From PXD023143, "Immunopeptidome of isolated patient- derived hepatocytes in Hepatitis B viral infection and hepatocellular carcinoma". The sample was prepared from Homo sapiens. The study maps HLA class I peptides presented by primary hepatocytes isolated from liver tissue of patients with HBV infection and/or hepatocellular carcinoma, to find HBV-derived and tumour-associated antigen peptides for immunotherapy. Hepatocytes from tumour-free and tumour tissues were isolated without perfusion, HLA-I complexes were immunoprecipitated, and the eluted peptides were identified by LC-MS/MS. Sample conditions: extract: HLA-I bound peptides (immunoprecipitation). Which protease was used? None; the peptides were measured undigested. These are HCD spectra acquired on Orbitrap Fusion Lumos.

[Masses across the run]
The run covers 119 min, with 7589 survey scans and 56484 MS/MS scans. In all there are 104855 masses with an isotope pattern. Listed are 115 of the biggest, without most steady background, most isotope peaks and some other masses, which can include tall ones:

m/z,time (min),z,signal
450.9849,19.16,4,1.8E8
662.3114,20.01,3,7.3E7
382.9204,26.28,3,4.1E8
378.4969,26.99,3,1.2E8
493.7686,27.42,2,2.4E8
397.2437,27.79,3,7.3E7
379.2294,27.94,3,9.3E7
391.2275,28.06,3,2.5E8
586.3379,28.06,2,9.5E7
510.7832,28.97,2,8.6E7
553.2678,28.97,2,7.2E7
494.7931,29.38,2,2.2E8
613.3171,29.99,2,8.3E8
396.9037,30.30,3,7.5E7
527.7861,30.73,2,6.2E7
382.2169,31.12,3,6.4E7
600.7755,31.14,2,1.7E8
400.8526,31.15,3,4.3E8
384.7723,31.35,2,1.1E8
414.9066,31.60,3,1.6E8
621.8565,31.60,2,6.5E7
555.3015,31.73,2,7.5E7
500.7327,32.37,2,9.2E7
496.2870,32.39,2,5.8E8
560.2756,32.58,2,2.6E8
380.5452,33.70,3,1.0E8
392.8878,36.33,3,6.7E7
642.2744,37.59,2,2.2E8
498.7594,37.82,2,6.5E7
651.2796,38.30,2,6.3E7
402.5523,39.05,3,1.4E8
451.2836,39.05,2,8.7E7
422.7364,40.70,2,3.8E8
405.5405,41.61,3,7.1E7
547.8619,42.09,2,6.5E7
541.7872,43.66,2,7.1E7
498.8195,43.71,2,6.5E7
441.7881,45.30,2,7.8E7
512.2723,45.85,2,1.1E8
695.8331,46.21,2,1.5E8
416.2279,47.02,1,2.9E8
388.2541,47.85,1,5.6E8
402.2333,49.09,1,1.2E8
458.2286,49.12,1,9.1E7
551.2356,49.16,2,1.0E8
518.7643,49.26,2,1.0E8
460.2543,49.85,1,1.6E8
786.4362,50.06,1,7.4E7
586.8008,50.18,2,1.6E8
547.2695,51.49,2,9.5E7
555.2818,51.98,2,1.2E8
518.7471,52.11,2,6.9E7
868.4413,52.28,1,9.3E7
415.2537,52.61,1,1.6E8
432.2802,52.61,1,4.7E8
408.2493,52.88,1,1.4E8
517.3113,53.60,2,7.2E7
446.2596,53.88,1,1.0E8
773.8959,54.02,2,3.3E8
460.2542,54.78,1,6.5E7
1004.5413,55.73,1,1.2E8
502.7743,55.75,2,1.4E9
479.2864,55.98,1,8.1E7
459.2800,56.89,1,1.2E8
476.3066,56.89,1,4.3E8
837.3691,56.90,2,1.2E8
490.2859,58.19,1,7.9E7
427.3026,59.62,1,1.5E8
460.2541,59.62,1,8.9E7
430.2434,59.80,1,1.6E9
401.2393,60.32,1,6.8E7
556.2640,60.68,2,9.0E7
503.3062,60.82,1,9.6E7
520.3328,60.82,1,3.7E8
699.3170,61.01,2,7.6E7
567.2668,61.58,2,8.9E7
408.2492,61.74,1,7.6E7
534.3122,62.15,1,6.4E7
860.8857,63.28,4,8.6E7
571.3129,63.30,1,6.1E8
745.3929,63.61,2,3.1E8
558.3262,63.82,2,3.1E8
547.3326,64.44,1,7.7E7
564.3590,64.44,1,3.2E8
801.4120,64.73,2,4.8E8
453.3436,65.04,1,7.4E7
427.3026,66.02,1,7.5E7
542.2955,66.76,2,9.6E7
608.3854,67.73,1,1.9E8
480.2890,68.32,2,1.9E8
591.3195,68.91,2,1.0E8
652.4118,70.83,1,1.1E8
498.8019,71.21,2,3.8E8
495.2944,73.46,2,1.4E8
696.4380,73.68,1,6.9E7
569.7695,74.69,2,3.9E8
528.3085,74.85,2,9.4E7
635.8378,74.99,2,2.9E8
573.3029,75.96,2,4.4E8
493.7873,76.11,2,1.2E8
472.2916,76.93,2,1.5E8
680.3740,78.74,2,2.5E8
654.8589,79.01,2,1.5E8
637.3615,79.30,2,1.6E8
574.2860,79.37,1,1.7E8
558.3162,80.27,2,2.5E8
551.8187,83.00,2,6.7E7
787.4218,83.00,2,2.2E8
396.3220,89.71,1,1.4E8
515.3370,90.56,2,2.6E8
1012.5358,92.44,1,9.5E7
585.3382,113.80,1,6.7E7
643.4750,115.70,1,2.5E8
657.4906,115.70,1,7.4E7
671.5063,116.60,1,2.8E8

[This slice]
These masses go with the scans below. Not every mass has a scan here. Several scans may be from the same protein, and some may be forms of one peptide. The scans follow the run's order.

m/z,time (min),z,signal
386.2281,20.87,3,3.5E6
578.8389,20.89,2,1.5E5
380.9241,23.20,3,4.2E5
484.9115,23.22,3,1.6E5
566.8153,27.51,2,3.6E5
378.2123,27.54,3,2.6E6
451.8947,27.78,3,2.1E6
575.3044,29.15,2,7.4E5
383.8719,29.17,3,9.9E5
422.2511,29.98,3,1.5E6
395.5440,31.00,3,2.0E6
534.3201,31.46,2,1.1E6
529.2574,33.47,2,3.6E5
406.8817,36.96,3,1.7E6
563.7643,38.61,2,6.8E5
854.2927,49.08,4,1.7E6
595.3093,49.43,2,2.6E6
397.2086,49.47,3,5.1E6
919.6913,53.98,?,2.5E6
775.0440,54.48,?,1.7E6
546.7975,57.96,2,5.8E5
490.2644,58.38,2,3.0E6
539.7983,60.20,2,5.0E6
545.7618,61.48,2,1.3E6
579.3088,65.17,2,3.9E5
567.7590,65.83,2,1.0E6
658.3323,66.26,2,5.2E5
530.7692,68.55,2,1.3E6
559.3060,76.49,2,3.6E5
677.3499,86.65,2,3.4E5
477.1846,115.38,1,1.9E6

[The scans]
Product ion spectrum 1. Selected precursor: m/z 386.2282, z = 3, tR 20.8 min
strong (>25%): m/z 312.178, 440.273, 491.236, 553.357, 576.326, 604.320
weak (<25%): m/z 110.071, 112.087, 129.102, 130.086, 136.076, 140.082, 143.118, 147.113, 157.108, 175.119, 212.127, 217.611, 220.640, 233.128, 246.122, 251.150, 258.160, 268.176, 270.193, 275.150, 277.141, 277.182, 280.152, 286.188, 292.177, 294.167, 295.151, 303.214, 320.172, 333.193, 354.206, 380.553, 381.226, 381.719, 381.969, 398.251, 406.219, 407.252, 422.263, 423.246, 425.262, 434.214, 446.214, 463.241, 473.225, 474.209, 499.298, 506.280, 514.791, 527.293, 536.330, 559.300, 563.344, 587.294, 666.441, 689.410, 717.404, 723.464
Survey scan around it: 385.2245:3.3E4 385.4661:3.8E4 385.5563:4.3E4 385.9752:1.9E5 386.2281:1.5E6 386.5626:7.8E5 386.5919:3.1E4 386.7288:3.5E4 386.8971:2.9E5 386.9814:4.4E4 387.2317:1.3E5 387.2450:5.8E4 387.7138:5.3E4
Peak annotations:
147.11: y1
303.21: y2
440.27: y3
220.64: y3^2
553.36: y4
277.18: y4^2
666.44: y5
723.46: y6
320.17: b2
434.21: b3
217.61: b3^2
491.24: b4
246.12: b4^2
604.32: b5
717.40: b6
129.10: y1-H2O
130.09: y1-NH3
286.19: y2-NH3
422.26: y3-H2O
423.25: y3-NH3
212.13: y3-NH3^2
536.33: y4-NH3
473.23: b4-H2O
474.21: b4-NH3
587.29: b5-NH3
292.18: a2
406.22: a3
463.24: a4
576.33: a5
689.41: a6
380.55: precursor-NH3^3
251.15: int IH
294.17: int HR
407.25: int IHR
110.07: imm(H)
112.09: imm(R-NH3)
136.08: imm(Y)
Sequences that fit:
* RYNGLIHRK: near certain
From: Large ribosomal subunit protein eL28 (RPL28, P46779)

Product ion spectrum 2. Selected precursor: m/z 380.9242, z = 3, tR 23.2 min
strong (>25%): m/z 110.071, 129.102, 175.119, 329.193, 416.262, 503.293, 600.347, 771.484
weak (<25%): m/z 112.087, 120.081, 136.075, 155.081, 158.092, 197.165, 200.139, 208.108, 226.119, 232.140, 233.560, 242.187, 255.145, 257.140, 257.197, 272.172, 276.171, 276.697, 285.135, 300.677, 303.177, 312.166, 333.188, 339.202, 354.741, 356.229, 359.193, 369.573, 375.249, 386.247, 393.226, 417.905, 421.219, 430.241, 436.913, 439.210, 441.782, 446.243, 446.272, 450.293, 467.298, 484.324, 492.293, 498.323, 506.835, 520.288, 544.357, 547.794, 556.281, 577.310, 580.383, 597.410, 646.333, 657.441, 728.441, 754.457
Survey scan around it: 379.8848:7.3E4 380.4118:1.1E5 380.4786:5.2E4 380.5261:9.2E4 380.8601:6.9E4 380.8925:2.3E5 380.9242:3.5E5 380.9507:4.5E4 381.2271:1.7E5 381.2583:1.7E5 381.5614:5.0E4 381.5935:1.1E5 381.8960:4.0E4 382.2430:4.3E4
Peak annotations:
175.12: y1
303.18: y2
416.26: y3
544.36: y4
657.44: y5
771.48: y6
386.25: y6^2
450.29: y7^2
506.84: y8^2
242.19: b2
484.32: b4
597.41: b5
158.09: y1-NH3
754.46: y6-NH3
441.78: y7-NH3^2
498.32: y8-NH3^2
467.30: b4-NH3
580.38: b5-NH3
354.74: b6-NH3^2
375.25: precursor-NH3^3
356.23: int LKN
112.09: imm(R-NH3)
Sequences that fit:
* KLKNLKIQR: near certain
From: HAUS augmin-like complex subunit 3 (HAUS3, Q68CZ6)
Likely also present: HFKKPGLTGR/3 at m/z 380.89, with y2 232.14, b2 285.14, y3 333.19, y4 446.27, y5 503.29, y6 600.35, y7 728.44

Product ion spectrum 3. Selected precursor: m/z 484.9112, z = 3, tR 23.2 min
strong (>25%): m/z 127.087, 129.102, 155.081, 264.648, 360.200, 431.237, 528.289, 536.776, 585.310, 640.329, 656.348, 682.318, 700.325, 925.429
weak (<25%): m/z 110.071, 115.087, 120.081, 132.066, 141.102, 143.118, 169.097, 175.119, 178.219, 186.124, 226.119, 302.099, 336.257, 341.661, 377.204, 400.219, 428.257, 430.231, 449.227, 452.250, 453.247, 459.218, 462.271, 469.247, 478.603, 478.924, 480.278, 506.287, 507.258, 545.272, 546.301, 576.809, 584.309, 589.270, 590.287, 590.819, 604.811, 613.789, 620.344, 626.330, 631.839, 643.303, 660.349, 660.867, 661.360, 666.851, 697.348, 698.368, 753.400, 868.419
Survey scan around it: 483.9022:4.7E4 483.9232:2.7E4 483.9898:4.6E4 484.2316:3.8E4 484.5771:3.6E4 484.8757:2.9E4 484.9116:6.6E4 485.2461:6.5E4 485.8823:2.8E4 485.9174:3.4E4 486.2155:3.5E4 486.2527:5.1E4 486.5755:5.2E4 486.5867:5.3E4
Peak annotations:
431.24: y4
528.29: y5
264.65: y5^2
753.40: y8
377.20: y8^2
700.33: b7
868.42: b9
925.43: b10
682.32: b7-H2O
341.66: b7-H2O^2
226.12: int APG
400.22: int AEAK
Sequences that fit:
* QAEAKGDAPGPRGEA-[Amidated]: toss-up
* QAEAKGDPAGPRGEA-[Amidated]: long shot
From: Cell growth regulator with EF hand domain protein 1 (CGREF1, Q99674), if the peptide is right

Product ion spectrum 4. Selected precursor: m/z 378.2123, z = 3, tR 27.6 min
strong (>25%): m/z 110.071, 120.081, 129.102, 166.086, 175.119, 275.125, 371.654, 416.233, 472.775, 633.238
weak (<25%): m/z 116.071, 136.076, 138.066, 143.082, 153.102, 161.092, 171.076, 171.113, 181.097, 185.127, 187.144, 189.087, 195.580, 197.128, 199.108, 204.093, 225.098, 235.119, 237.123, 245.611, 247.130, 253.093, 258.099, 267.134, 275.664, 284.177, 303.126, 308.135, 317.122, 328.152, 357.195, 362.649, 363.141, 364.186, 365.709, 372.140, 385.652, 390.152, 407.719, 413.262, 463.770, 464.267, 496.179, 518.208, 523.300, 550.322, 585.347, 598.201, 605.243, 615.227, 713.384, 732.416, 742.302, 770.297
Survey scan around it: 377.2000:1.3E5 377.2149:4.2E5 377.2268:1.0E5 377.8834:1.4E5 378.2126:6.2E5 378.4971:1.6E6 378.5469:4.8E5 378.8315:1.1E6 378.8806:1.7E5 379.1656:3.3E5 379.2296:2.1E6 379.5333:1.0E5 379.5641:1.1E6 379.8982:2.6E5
Peak annotations:
175.12: y1
284.18: y4^2
365.71: y5^2
416.23: y6^2
472.78: y7^2
523.30: y8^2
189.09: b2
413.26: y3-NH3
550.32: y4-NH3
275.66: y4-NH3^2
713.38: y5-NH3
357.20: y5-NH3^2
407.72: y6-NH3^2
463.77: y7-H2O^2
171.08: b2-H2O
161.09: a2
110.07: imm(H)
136.08: imm(Y)
464.27: y7-H2O^2+i
Sequences that fit:
* STLTYHVRR: near certain
From: Myoneurin (MYNN, Q9NPC7)

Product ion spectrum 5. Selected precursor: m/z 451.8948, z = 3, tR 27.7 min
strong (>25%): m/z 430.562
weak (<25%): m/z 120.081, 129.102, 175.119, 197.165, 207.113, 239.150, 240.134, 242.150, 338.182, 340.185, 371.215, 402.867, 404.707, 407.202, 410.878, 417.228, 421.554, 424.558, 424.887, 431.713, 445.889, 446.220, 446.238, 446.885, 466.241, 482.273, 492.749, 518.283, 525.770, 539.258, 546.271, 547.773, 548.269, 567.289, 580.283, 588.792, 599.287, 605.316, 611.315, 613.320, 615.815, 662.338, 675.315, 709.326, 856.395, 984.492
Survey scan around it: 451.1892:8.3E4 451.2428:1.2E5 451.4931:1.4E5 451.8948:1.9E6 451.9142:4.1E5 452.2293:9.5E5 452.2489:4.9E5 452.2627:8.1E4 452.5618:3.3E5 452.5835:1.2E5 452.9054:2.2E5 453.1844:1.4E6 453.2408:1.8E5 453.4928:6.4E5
Peak annotations:
175.12: y1
340.19: y6^2
404.71: y7^2
525.77: y9^2
599.29: y10^2
417.23: b3
546.27: b4
675.32: b5
371.22: y3-NH3
518.28: y4-NH3
605.32: y5-NH3
662.34: y6-NH3
567.29: y10-CH4SO^2
482.27: b4-CH4SO
611.32: b5-CH4SO
430.56: precursor-CH4SO^3
445.89: precursor-H2O^3
446.22: precursor-NH3^3
120.08: imm(F)
Sequences that fit:
* RM[Oxidation]LEEGSFRGR: near certain
From: Derlin-3 (DERL3, Q96Q80) (or a close relative)

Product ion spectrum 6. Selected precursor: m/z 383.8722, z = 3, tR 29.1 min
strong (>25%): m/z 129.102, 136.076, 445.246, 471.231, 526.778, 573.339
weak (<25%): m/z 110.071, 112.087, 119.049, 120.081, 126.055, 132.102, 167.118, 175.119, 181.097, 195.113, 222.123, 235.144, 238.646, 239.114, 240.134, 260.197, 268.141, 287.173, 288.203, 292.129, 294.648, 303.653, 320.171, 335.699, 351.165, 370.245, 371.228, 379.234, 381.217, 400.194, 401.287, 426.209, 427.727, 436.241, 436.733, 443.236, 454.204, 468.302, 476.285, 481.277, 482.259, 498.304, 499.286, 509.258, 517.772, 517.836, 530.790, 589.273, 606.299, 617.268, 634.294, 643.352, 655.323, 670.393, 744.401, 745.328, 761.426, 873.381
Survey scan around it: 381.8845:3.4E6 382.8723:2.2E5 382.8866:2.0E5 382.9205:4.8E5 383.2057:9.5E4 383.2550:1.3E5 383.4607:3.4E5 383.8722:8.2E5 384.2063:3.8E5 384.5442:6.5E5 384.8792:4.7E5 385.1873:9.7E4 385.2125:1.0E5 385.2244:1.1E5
Peak annotations:
132.10: y1
260.20: y2
400.19: b3
471.23: b4
634.29: b5
370.25: y3-H2O
371.23: y3-NH3
498.30: y4-H2O
499.29: y4-NH3
268.14: b2-NH3
454.20: b4-NH3
617.27: b5-NH3
745.33: b6-NH3
873.38: b7-NH3
443.24: a4
606.30: a5
112.09: imm(R-NH3)
136.08: imm(Y)
Sequences that fit:
* QRDAYQQKL: near certain
From: FK506-binding protein 15 (FKBP15, Q5T1M5)

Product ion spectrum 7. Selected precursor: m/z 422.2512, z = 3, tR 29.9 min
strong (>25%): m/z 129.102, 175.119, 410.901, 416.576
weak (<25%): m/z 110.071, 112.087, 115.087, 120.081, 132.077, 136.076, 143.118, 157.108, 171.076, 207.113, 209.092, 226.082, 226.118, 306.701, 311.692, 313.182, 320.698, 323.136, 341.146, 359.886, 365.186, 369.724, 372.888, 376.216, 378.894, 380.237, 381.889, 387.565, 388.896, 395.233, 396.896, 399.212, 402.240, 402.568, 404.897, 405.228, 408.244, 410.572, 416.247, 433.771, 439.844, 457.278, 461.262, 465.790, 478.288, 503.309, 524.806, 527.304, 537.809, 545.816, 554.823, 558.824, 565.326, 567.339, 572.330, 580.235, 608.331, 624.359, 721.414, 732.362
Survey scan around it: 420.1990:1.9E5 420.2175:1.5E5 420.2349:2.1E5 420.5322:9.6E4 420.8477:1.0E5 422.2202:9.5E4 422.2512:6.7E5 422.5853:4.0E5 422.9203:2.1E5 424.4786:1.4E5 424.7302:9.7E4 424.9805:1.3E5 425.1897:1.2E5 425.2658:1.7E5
Peak annotations:
175.12: y1
478.29: y3
313.18: y4^2
369.72: y5^2
433.77: y6^2
399.21: b3
527.30: b4
320.70: b5^2
545.82: b8^2
157.11: y1-H2O
461.26: y3-NH3
608.33: y4-NH3
721.41: y5-NH3
503.31: y7-NH3^2
567.34: y8-NH3^2
226.08: b2-NH3
311.69: b5-H2O^2
416.25: precursor-H2O^3
416.58: precursor-NH3^3
112.09: imm(R-NH3)
120.08: imm(F)
Sequences that fit:
* NQRKLFFRR: near certain
From: Tensin-3 (TNS3, Q68CZ2) (or a close relative)

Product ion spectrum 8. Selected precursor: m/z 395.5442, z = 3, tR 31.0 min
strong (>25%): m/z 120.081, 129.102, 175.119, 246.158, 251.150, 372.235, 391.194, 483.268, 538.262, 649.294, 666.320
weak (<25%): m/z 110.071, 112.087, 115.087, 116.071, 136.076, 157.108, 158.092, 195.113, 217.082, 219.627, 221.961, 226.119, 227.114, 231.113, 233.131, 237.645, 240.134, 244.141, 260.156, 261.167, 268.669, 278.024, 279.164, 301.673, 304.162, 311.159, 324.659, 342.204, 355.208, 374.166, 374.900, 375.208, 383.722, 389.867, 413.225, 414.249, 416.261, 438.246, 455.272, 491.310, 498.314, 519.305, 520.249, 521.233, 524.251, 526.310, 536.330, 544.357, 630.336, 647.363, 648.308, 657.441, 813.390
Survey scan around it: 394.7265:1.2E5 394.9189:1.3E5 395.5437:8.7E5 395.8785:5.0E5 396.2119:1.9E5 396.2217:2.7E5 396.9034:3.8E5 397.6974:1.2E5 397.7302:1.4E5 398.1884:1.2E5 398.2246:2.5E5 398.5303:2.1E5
Peak annotations:
304.16: y2
226.12: y3^2
538.26: y4
666.32: y5
519.31: b4
260.16: b4^2
647.36: b5
520.25: y4-H2O
521.23: y4-NH3
648.31: y5-H2O
649.29: y5-NH3
324.66: y5-H2O^2
251.15: b4-H2O^2
630.34: b5-NH3
491.31: a4
389.87: precursor-NH3^3
112.09: imm(R-NH3)
120.08: imm(F)
Sequences that fit:
* KRFSQSFRE: very likely
* KRSFQSFRE: long shot
From: Left-right determination factor 1 (LEFTY1, O75610) (or a close relative)

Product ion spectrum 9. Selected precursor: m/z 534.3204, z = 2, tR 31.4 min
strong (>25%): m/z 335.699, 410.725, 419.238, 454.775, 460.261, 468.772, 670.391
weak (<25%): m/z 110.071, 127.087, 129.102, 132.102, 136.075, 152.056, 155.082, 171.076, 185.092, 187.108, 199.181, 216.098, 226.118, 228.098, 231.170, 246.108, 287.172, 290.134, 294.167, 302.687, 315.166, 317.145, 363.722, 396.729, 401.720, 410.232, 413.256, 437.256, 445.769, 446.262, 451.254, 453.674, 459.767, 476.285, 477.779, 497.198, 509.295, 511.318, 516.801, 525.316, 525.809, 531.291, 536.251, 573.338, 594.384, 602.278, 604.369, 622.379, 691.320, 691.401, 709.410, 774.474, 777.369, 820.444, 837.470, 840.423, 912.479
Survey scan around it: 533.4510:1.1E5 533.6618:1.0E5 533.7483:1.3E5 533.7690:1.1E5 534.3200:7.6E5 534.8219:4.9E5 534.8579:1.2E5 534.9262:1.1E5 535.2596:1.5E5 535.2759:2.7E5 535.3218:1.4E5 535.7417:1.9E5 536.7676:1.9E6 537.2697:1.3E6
Peak annotations:
132.10: y1
231.17: y2
446.26: y4
774.47: y7
294.17: b2
509.30: b4
622.38: b5
709.41: b6
837.47: b7
419.24: b7^2
468.77: b8^2
604.37: b5-H2O
302.69: b5-H2O^2
691.40: b6-H2O
820.44: b7-NH3
410.23: b7-H2O^2
410.73: b7-NH3^2
459.77: b8-H2O^2
460.26: b8-NH3^2
594.38: a5
525.32: precursor-H2O^2
525.81: precursor-NH3^2
216.10: int SQ
315.17: int SQV
110.07: imm(H)
Sequences that fit:
* HRSKISQVL: near certain
From: Tumor protein p53-inducible protein 11 (TP53I11, O14683)

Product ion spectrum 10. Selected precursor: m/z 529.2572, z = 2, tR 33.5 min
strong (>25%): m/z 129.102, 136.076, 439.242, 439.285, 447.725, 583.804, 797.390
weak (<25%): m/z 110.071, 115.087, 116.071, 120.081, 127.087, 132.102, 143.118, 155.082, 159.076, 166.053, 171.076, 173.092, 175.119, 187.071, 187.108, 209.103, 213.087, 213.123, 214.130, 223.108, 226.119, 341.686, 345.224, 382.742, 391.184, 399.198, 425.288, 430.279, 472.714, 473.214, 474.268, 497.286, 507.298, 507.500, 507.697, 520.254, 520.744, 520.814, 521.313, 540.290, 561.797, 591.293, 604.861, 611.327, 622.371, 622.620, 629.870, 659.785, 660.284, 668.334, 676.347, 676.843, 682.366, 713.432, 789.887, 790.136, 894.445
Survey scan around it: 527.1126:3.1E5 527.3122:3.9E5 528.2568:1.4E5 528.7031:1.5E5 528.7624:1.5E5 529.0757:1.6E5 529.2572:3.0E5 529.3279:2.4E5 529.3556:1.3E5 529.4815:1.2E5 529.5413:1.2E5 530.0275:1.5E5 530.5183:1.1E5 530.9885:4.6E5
Peak annotations:
132.10: y1
345.22: y3
474.27: y4
611.33: y5
682.37: y6
341.69: y6^2
797.39: y7
399.20: y7^2
894.45: y8
447.73: y8^2
520.25: precursor-H2O^2
520.74: precursor-NH3^2
110.07: imm(H)
136.08: imm(Y)
Sequences that fit:
* YPDAHEGRL: near certain
From: Endoribonuclease Dicer (DICER1, Q9UPY3)

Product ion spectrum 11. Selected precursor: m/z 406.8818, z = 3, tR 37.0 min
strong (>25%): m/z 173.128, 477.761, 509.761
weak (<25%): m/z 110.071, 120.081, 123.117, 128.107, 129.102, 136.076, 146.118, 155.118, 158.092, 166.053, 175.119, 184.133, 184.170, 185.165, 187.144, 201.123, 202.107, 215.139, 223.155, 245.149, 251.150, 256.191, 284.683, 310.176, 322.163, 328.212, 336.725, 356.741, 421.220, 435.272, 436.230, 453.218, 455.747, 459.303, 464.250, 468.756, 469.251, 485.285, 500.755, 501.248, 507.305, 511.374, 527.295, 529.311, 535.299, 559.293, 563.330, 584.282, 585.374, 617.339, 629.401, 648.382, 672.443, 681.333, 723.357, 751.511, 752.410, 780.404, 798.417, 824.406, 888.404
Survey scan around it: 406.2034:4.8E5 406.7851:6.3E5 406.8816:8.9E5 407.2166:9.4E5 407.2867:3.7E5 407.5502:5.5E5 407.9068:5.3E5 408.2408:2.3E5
Peak annotations:
175.12: y1
501.25: y3
453.22: y6^2
509.76: y7^2
559.29: y8^2
201.12: b2
158.09: y1-NH3
584.28: y4-CH4SO
888.40: y6-NH3
421.22: y6-CH4SO^2
477.76: y7-CH4SO^2
500.76: y7-H2O^2
527.30: y8-CH4SO^2
173.13: a2
136.08: imm(Y)
Sequences that fit:
* TVLTRM[Oxidation]YYR: near certain
From: Organic solute transporter subunit alpha (SLC51A, Q86UW1)

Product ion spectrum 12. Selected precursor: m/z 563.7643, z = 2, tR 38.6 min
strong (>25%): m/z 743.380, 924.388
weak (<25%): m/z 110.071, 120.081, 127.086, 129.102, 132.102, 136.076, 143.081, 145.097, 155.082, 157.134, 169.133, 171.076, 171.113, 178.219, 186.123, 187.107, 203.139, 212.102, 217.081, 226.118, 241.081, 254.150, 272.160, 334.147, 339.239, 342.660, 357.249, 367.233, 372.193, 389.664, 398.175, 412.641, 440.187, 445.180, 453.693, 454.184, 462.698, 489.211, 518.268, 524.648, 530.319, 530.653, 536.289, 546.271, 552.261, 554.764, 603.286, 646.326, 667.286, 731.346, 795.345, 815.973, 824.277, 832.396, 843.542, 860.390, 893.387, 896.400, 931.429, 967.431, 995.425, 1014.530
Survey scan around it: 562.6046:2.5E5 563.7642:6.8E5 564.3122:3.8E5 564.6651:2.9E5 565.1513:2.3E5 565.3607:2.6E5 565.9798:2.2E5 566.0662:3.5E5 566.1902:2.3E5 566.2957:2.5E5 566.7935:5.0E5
Peak annotations:
132.10: y1
203.14: y2
552.26: b4
667.29: b5
334.15: b5^2
795.35: b6
398.18: b6^2
924.39: b7
462.70: b7^2
995.43: b8
603.29: b5-CH4SO
731.35: b6-CH4SO
389.66: b6-NH3^2
860.39: b7-CH4SO
453.69: b7-H2O^2
454.18: b7-NH3^2
931.43: b8-CH4SO
489.21: b8-H2O^2
967.43: a8
554.76: precursor-H2O^2
120.08: imm(F)
Sequences that fit:
* FRM[Oxidation]TDQEAI: very likely
From: Nucleophosmin (NPM1, P06748)

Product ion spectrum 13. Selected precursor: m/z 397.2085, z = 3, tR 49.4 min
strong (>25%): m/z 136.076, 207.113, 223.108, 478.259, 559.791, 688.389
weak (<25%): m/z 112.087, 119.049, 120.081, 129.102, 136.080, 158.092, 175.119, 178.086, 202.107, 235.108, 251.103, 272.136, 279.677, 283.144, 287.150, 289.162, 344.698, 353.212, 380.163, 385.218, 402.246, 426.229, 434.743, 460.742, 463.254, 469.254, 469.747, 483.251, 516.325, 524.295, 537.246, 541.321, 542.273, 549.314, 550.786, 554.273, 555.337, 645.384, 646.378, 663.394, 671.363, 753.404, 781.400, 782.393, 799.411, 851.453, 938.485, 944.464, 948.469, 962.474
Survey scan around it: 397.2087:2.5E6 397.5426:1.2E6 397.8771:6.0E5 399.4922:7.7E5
Peak annotations:
175.12: y1
289.16: y2
402.25: y3
279.68: y4^2
353.21: y5^2
434.74: y6^2
478.26: y7^2
559.79: y8^2
235.11: b2
158.09: y1-NH3
272.14: y2-NH3
385.22: y3-NH3
541.32: y4-NH3
688.39: y5-NH3
344.70: y5-NH3^2
851.45: y6-NH3
426.23: y6-NH3^2
938.49: y7-NH3
469.25: y7-H2O^2
469.75: y7-NH3^2
550.79: y8-H2O^2
207.11: a2
223.11: int YS-CO
251.10: int YS
554.27: int SYFR
112.09: imm(R-NH3)
120.08: imm(F)
136.08: imm(Y)
Sequences that fit:
* AYSYFRINR: near certain
From: Stabilin-2 (STAB2, Q8WWQ8)

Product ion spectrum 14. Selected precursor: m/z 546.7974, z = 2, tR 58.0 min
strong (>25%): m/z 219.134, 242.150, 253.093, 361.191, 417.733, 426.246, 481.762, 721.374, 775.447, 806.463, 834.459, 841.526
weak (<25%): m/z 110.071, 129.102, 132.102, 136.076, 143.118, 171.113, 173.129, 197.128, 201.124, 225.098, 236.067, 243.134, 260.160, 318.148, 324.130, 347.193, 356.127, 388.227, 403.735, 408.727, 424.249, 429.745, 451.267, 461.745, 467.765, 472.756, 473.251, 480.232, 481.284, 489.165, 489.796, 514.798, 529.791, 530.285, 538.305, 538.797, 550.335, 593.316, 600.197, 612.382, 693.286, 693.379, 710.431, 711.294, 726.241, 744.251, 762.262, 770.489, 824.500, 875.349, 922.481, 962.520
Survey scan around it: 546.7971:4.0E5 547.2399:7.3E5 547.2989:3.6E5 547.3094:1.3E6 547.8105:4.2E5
Peak annotations:
451.27: y3
550.34: y4
775.45: y6
388.23: y6^2
922.48: y7
461.75: y7^2
171.11: b2
318.15: b3
429.75: y7-CH4SO^2
143.12: a2
514.80: precursor-CH4SO^2
136.08: imm(Y)
Sequences that fit:
* GLM[Oxidation]PQVLRY: near certain
From: Stabilin-2 (STAB2, Q8WWQ8)
Likely also present: DHARLQLQL/2 at m/z 547.31, with y1 132.10, b2 253.09, y2 260.16, b3 324.13, b4 480.23, b5 593.32, b6 721.37, y6 770.49, b7 834.46, y7 841.53, b8 962.52

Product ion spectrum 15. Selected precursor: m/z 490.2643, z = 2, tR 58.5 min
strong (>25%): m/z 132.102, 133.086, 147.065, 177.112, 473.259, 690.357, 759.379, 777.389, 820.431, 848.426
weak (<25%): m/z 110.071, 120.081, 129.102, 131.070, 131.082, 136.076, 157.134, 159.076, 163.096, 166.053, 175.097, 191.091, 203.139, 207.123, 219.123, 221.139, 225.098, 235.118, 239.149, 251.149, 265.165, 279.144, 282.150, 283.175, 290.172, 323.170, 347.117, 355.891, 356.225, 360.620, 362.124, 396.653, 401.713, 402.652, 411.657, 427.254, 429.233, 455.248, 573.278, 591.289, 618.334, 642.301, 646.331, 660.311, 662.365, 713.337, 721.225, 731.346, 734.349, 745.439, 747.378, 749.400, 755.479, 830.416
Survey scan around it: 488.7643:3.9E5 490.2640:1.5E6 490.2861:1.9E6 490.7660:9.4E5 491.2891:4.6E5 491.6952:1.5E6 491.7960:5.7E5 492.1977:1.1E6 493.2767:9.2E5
Peak annotations:
132.10: y1
203.14: y2
290.17: y3
591.29: b5
690.36: b6
777.39: b7
848.43: b8
573.28: b5-H2O
759.38: b7-H2O
830.42: b8-H2O
662.37: a6
749.40: a7
820.43: a8
120.08: imm(F)
Sequences that fit:
* ARDFTVSAL: very likely
From: Eukaryotic initiation factor 4A-II (EIF4A2, Q14240)

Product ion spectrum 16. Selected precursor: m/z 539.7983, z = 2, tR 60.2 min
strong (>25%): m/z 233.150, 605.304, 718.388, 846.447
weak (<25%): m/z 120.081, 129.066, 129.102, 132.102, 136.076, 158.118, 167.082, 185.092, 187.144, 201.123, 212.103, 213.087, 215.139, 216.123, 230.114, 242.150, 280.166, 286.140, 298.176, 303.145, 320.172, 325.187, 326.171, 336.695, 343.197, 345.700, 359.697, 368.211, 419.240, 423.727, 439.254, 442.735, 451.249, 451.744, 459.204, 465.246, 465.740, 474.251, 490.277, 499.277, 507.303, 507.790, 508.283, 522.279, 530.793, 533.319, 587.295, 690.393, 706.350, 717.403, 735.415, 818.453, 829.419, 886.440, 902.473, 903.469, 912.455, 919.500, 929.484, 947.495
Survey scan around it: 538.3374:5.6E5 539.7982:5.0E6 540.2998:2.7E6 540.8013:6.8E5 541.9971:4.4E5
Peak annotations:
132.10: y1
233.15: y2
320.17: b2
419.24: b3
490.28: b4
605.30: b5
718.39: b6
359.70: b6^2
846.45: b7
423.73: b7^2
947.50: b8
474.25: b8^2
215.14: y2-H2O
343.20: y3-H2O
303.15: b2-NH3
587.30: b5-H2O
829.42: b7-NH3
929.48: b8-H2O
465.25: b8-H2O^2
465.74: b8-NH3^2
690.39: a6
818.45: a7
919.50: a8
530.79: precursor-H2O^2
212.10: int QT-H2O
230.11: int QT
242.15: int LQ
286.14: int VAD
136.08: imm(Y)
Sequences that fit:
* YRVADLQTL: near certain
From: Stabilin-2 (STAB2, Q8WWQ8)

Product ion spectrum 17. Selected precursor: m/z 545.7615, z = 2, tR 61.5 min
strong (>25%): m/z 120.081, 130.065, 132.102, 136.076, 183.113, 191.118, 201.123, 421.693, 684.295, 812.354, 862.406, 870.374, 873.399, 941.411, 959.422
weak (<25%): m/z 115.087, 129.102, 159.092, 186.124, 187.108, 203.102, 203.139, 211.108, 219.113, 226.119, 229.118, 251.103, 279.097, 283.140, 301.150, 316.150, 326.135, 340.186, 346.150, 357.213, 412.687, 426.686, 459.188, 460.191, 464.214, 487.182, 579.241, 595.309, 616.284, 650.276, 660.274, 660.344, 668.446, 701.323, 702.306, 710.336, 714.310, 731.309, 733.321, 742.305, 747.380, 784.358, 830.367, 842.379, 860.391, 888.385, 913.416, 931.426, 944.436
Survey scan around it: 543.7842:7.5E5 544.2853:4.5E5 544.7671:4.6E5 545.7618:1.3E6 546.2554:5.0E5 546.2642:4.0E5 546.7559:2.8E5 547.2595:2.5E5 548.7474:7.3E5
Peak annotations:
132.10: y1
203.14: y2
660.34: y5
747.38: y6
862.41: y7
229.12: b2
702.31: b6
888.39: b7
959.42: b8
211.11: b2-H2O
326.14: b3-H2O
684.30: b6-H2O
870.37: b7-H2O
941.41: b8-H2O
201.12: a2
316.15: a3
860.39: a7
931.43: a8
159.09: imm(W)
Sequences that fit:
* EVDSRDWAL: near certain
From: Histone-lysine N-methyltransferase SETD7 (SETD7, Q8WTS6)
Likely also present: FAYDGKDYL/2 at m/z 546.26, with b2 219.11, y5 595.31, y6 710.34, y7 873.40, y8 944.44

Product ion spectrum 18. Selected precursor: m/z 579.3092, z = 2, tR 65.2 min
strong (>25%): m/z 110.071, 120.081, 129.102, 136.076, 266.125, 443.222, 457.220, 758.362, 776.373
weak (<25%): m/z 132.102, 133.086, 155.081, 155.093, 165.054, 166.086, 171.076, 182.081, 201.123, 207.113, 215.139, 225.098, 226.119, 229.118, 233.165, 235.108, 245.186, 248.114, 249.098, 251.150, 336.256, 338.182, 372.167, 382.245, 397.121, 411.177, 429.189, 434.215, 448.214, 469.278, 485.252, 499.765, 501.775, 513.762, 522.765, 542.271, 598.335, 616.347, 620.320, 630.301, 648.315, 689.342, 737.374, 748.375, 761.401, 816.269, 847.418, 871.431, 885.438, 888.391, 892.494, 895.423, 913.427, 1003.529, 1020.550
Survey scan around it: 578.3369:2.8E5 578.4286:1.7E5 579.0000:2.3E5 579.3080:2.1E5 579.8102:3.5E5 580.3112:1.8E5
Peak annotations:
132.10: y1
245.19: y2
382.25: y3
469.28: y4
616.35: y5
892.49: y7
1020.55: y8
266.13: b2
429.19: b3
542.27: b4
689.34: b5
776.37: b6
913.43: b7
457.22: b7^2
513.76: b8^2
598.34: y5-H2O
1003.53: y8-NH3
501.78: y8-H2O^2
248.11: b2-H2O
249.10: b2-NH3
411.18: b3-H2O
758.36: b6-H2O
895.42: b7-H2O
448.21: b7-H2O^2
748.38: a6
885.44: a7
207.11: int FS-CO
225.10: int SH
235.11: int FS
251.15: int HI
338.18: int SHI
372.17: int FSH
485.25: int IFSH
110.07: imm(H)
120.08: imm(F)
136.08: imm(Y)
Sequences that fit:
* HQYIFSHIL: near certain
From: Endoribonuclease Dicer (DICER1, Q9UPY3)

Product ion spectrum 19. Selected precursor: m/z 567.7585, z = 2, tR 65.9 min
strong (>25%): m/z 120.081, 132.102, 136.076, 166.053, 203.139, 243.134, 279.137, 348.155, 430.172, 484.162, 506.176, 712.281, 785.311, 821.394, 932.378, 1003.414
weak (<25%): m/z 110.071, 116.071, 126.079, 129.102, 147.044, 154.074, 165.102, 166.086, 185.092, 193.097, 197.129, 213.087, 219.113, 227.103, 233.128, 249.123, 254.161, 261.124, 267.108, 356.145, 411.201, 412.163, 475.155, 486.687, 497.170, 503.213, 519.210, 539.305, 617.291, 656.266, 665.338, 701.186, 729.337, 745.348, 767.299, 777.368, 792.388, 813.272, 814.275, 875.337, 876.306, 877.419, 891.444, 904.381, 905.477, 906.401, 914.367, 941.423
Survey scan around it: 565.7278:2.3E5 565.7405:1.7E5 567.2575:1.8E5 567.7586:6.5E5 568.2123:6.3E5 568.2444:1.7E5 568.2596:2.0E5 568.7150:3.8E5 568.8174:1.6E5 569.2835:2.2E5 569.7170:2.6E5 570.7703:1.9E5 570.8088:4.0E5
Peak annotations:
132.10: y1
203.14: y2
267.11: b2
430.17: b3
656.27: b5
785.31: b6
932.38: b7
1003.41: b8
412.16: b3-H2O
767.30: b6-H2O
914.37: b7-H2O
904.38: a7
219.11: int FA
227.10: int PE
233.13: int YP-CO
261.12: int YP
348.16: int EFA
356.15: int PEE
503.21: int PEEF
519.21: int YPEE
110.07: imm(H)
120.08: imm(F)
136.08: imm(Y)
Sequences that fit:
* EHYPEEFAL: near certain
From: 6-phosphofructo-2-kinase/fructose-2,6-bisphosphatase 1 (PFKFB1, P16118)

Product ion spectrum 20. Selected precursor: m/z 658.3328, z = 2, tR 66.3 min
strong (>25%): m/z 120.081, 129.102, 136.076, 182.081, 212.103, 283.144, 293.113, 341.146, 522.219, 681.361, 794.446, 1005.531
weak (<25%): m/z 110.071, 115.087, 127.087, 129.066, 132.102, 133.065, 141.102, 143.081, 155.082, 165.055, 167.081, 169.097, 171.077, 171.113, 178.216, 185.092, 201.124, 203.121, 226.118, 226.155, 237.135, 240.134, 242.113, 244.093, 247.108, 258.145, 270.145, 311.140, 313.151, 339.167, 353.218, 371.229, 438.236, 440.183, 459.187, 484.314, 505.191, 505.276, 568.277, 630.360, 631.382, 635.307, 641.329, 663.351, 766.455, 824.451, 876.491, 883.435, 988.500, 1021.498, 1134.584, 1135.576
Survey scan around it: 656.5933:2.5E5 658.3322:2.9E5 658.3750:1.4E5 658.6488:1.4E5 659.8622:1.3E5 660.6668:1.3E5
Peak annotations:
182.08: y1
522.22: y4
635.31: y5
876.49: y7
311.14: b2
440.18: b3
568.28: b4
681.36: b5
794.45: b6
1134.58: b9
293.11: y2-H2O
505.19: y4-NH3
1135.58: y9-NH3
663.35: b5-H2O
283.14: a2
766.46: a6
212.10: int PN
240.13: int EK-H2O
244.09: int NE
258.15: int EK
341.15: int PNE
353.22: int EKI-H2O
371.23: int EKI
484.31: int EKIL
120.08: imm(F)
136.08: imm(Y)
Sequences that fit:
* YFEKILPNEY: near certain
From: ABC-type organic anion transporter ABCA8 (ABCA8, O94911)

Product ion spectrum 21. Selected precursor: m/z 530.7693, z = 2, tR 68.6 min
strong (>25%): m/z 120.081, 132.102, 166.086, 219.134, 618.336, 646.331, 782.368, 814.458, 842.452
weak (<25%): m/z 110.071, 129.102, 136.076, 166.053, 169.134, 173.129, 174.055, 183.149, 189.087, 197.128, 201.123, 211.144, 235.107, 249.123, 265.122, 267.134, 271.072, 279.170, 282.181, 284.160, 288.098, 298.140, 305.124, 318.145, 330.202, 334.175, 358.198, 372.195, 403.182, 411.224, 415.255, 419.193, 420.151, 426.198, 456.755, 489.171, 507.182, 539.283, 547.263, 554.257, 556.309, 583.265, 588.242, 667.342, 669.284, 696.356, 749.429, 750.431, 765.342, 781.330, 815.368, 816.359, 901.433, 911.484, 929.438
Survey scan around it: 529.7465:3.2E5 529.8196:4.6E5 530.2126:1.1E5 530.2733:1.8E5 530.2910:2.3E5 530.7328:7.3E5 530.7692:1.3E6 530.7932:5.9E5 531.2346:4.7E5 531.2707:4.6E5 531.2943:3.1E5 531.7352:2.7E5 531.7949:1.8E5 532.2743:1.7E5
Peak annotations:
132.10: y1
279.17: y2
211.14: b2
282.18: b3
411.22: b4
539.28: b5
667.34: b6
782.37: b7
929.44: b8
765.34: b7-NH3
183.15: a2
298.14: int PAE
426.20: int PAEQ
554.26: int PAEQQ
669.28: int PAEQQD
120.08: imm(F)
Sequences that fit:
* LPAEQQDFL: near certain
From: Stabilin-2 (STAB2, Q8WWQ8)
Likely also present: ERFNVPVSL/2 at m/z 530.79, with y2 219.13, y4 415.26, b4 547.26, b5 646.33, b7 842.45

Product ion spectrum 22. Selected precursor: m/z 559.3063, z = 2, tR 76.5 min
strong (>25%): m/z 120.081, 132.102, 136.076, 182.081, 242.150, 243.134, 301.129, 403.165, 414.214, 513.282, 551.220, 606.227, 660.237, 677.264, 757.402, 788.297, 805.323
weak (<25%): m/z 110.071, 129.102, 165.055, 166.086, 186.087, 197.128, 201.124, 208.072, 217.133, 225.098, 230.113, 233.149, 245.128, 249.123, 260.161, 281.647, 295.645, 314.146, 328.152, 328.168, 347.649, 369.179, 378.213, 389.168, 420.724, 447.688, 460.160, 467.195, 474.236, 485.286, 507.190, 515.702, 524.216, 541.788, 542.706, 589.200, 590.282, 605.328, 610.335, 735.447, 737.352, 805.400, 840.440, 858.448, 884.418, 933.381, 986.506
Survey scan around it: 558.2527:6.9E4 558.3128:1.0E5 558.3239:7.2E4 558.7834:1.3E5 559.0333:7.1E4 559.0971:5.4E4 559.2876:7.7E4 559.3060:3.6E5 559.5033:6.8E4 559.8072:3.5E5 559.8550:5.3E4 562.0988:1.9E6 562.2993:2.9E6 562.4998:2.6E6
Peak annotations:
132.10: y1
260.16: y2
605.33: y5
301.13: b2
414.21: b3
513.28: b4
610.34: b5
757.40: b6
858.45: b7
986.51: b8
242.15: y2-H2O
243.13: y2-NH3
840.44: b7-H2O
420.72: b7-H2O^2
485.29: a4
197.13: int VP
217.13: int PF-CO
230.11: int TQ
245.13: int PF
249.12: int FT
474.24: int PFTQ
110.07: imm(H)
120.08: imm(F)
136.08: imm(Y)
Sequences that fit:
* YHIVPFTQL: near certain
From: Stabilin-2 (STAB2, Q8WWQ8)

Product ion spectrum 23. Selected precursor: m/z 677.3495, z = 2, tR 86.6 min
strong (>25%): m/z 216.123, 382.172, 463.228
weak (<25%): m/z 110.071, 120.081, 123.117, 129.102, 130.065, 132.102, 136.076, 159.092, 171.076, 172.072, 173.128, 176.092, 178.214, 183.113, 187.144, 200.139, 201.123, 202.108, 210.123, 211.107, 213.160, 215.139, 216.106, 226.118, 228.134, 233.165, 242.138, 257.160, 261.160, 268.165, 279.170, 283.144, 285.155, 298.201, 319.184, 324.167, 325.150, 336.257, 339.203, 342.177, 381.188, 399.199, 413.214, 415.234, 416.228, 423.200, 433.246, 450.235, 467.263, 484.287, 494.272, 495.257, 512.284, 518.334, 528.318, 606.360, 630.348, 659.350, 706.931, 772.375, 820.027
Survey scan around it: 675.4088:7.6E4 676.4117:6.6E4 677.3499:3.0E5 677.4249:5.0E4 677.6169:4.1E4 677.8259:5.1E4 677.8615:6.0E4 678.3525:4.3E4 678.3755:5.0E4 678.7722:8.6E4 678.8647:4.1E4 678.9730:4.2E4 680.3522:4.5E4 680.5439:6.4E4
Peak annotations: -
Sequences that fit: no peptide assigned

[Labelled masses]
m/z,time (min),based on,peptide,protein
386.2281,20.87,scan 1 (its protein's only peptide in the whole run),RYNGLIHRK,RPL28 (rests on one peptide)
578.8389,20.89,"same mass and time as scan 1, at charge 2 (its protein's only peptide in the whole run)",RYNGLIHRK,RPL28 (rests on one peptide)
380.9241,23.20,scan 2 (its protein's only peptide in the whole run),KLKNLKIQR,HAUS3 (rests on one peptide)
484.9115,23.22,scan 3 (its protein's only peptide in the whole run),QAEAKGDAPGPRGEA-[Amidated] (uncertain),"CGREF1, if the peptide is right (rests on one peptide)"
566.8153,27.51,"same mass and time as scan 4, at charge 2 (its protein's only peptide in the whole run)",STLTYHVRR,MYNN (rests on one peptide)
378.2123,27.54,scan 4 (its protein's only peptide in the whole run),STLTYHVRR,MYNN (rests on one peptide)
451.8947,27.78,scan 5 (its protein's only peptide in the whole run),RM[Oxidation]LEEGSFRGR,DERL3 (or a close relative) (rests on one peptide)
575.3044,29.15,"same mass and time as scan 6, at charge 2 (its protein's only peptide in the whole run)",QRDAYQQKL,FKBP15 (rests on one peptide)
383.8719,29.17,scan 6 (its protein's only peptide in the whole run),QRDAYQQKL,FKBP15 (rests on one peptide)
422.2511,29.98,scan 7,NQRKLFFRR,TNS3 (or a close relative)
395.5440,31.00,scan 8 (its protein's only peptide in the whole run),KRFSQSFRE,LEFTY1 (or a close relative) (rests on one peptide)
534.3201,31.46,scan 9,HRSKISQVL,TP53I11
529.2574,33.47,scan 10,YPDAHEGRL,DICER1
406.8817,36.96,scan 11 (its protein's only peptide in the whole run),TVLTRM[Oxidation]YYR,SLC51A (rests on one peptide)
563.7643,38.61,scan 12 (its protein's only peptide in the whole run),FRM[Oxidation]TDQEAI,NPM1 (rests on one peptide)
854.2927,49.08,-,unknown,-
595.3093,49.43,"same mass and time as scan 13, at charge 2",AYSYFRINR,STAB2
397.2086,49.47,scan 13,AYSYFRINR,STAB2
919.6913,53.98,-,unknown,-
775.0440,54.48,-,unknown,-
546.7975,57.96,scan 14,GLM[Oxidation]PQVLRY,STAB2
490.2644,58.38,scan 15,ARDFTVSAL,EIF4A2
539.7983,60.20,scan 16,YRVADLQTL,STAB2
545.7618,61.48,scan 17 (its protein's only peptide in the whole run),EVDSRDWAL,SETD7 (rests on one peptide)
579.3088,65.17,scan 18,HQYIFSHIL,DICER1
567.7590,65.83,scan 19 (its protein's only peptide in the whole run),EHYPEEFAL,PFKFB1 (rests on one peptide)
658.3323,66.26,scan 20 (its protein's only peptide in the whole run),YFEKILPNEY,ABCA8 (rests on one peptide)
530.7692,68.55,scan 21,LPAEQQDFL,STAB2
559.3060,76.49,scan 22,YHIVPFTQL,STAB2
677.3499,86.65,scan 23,unknown,-
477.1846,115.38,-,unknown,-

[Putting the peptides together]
- Scans 10 and 18: 2 peptides of Endoribonuclease Dicer (DICER1, Q9UPY3). These scans cover residues 850-858 and 1335-1343 of its 1922 residues.
- Scans 13, 14, 16, 21 and 22: 5 peptides of Stabilin-2 (STAB2, Q8WWQ8). These scans cover residues 589-597, 1069-1077, 1653-1661, 1790-1798 and 2479-2487 of its 2551 residues.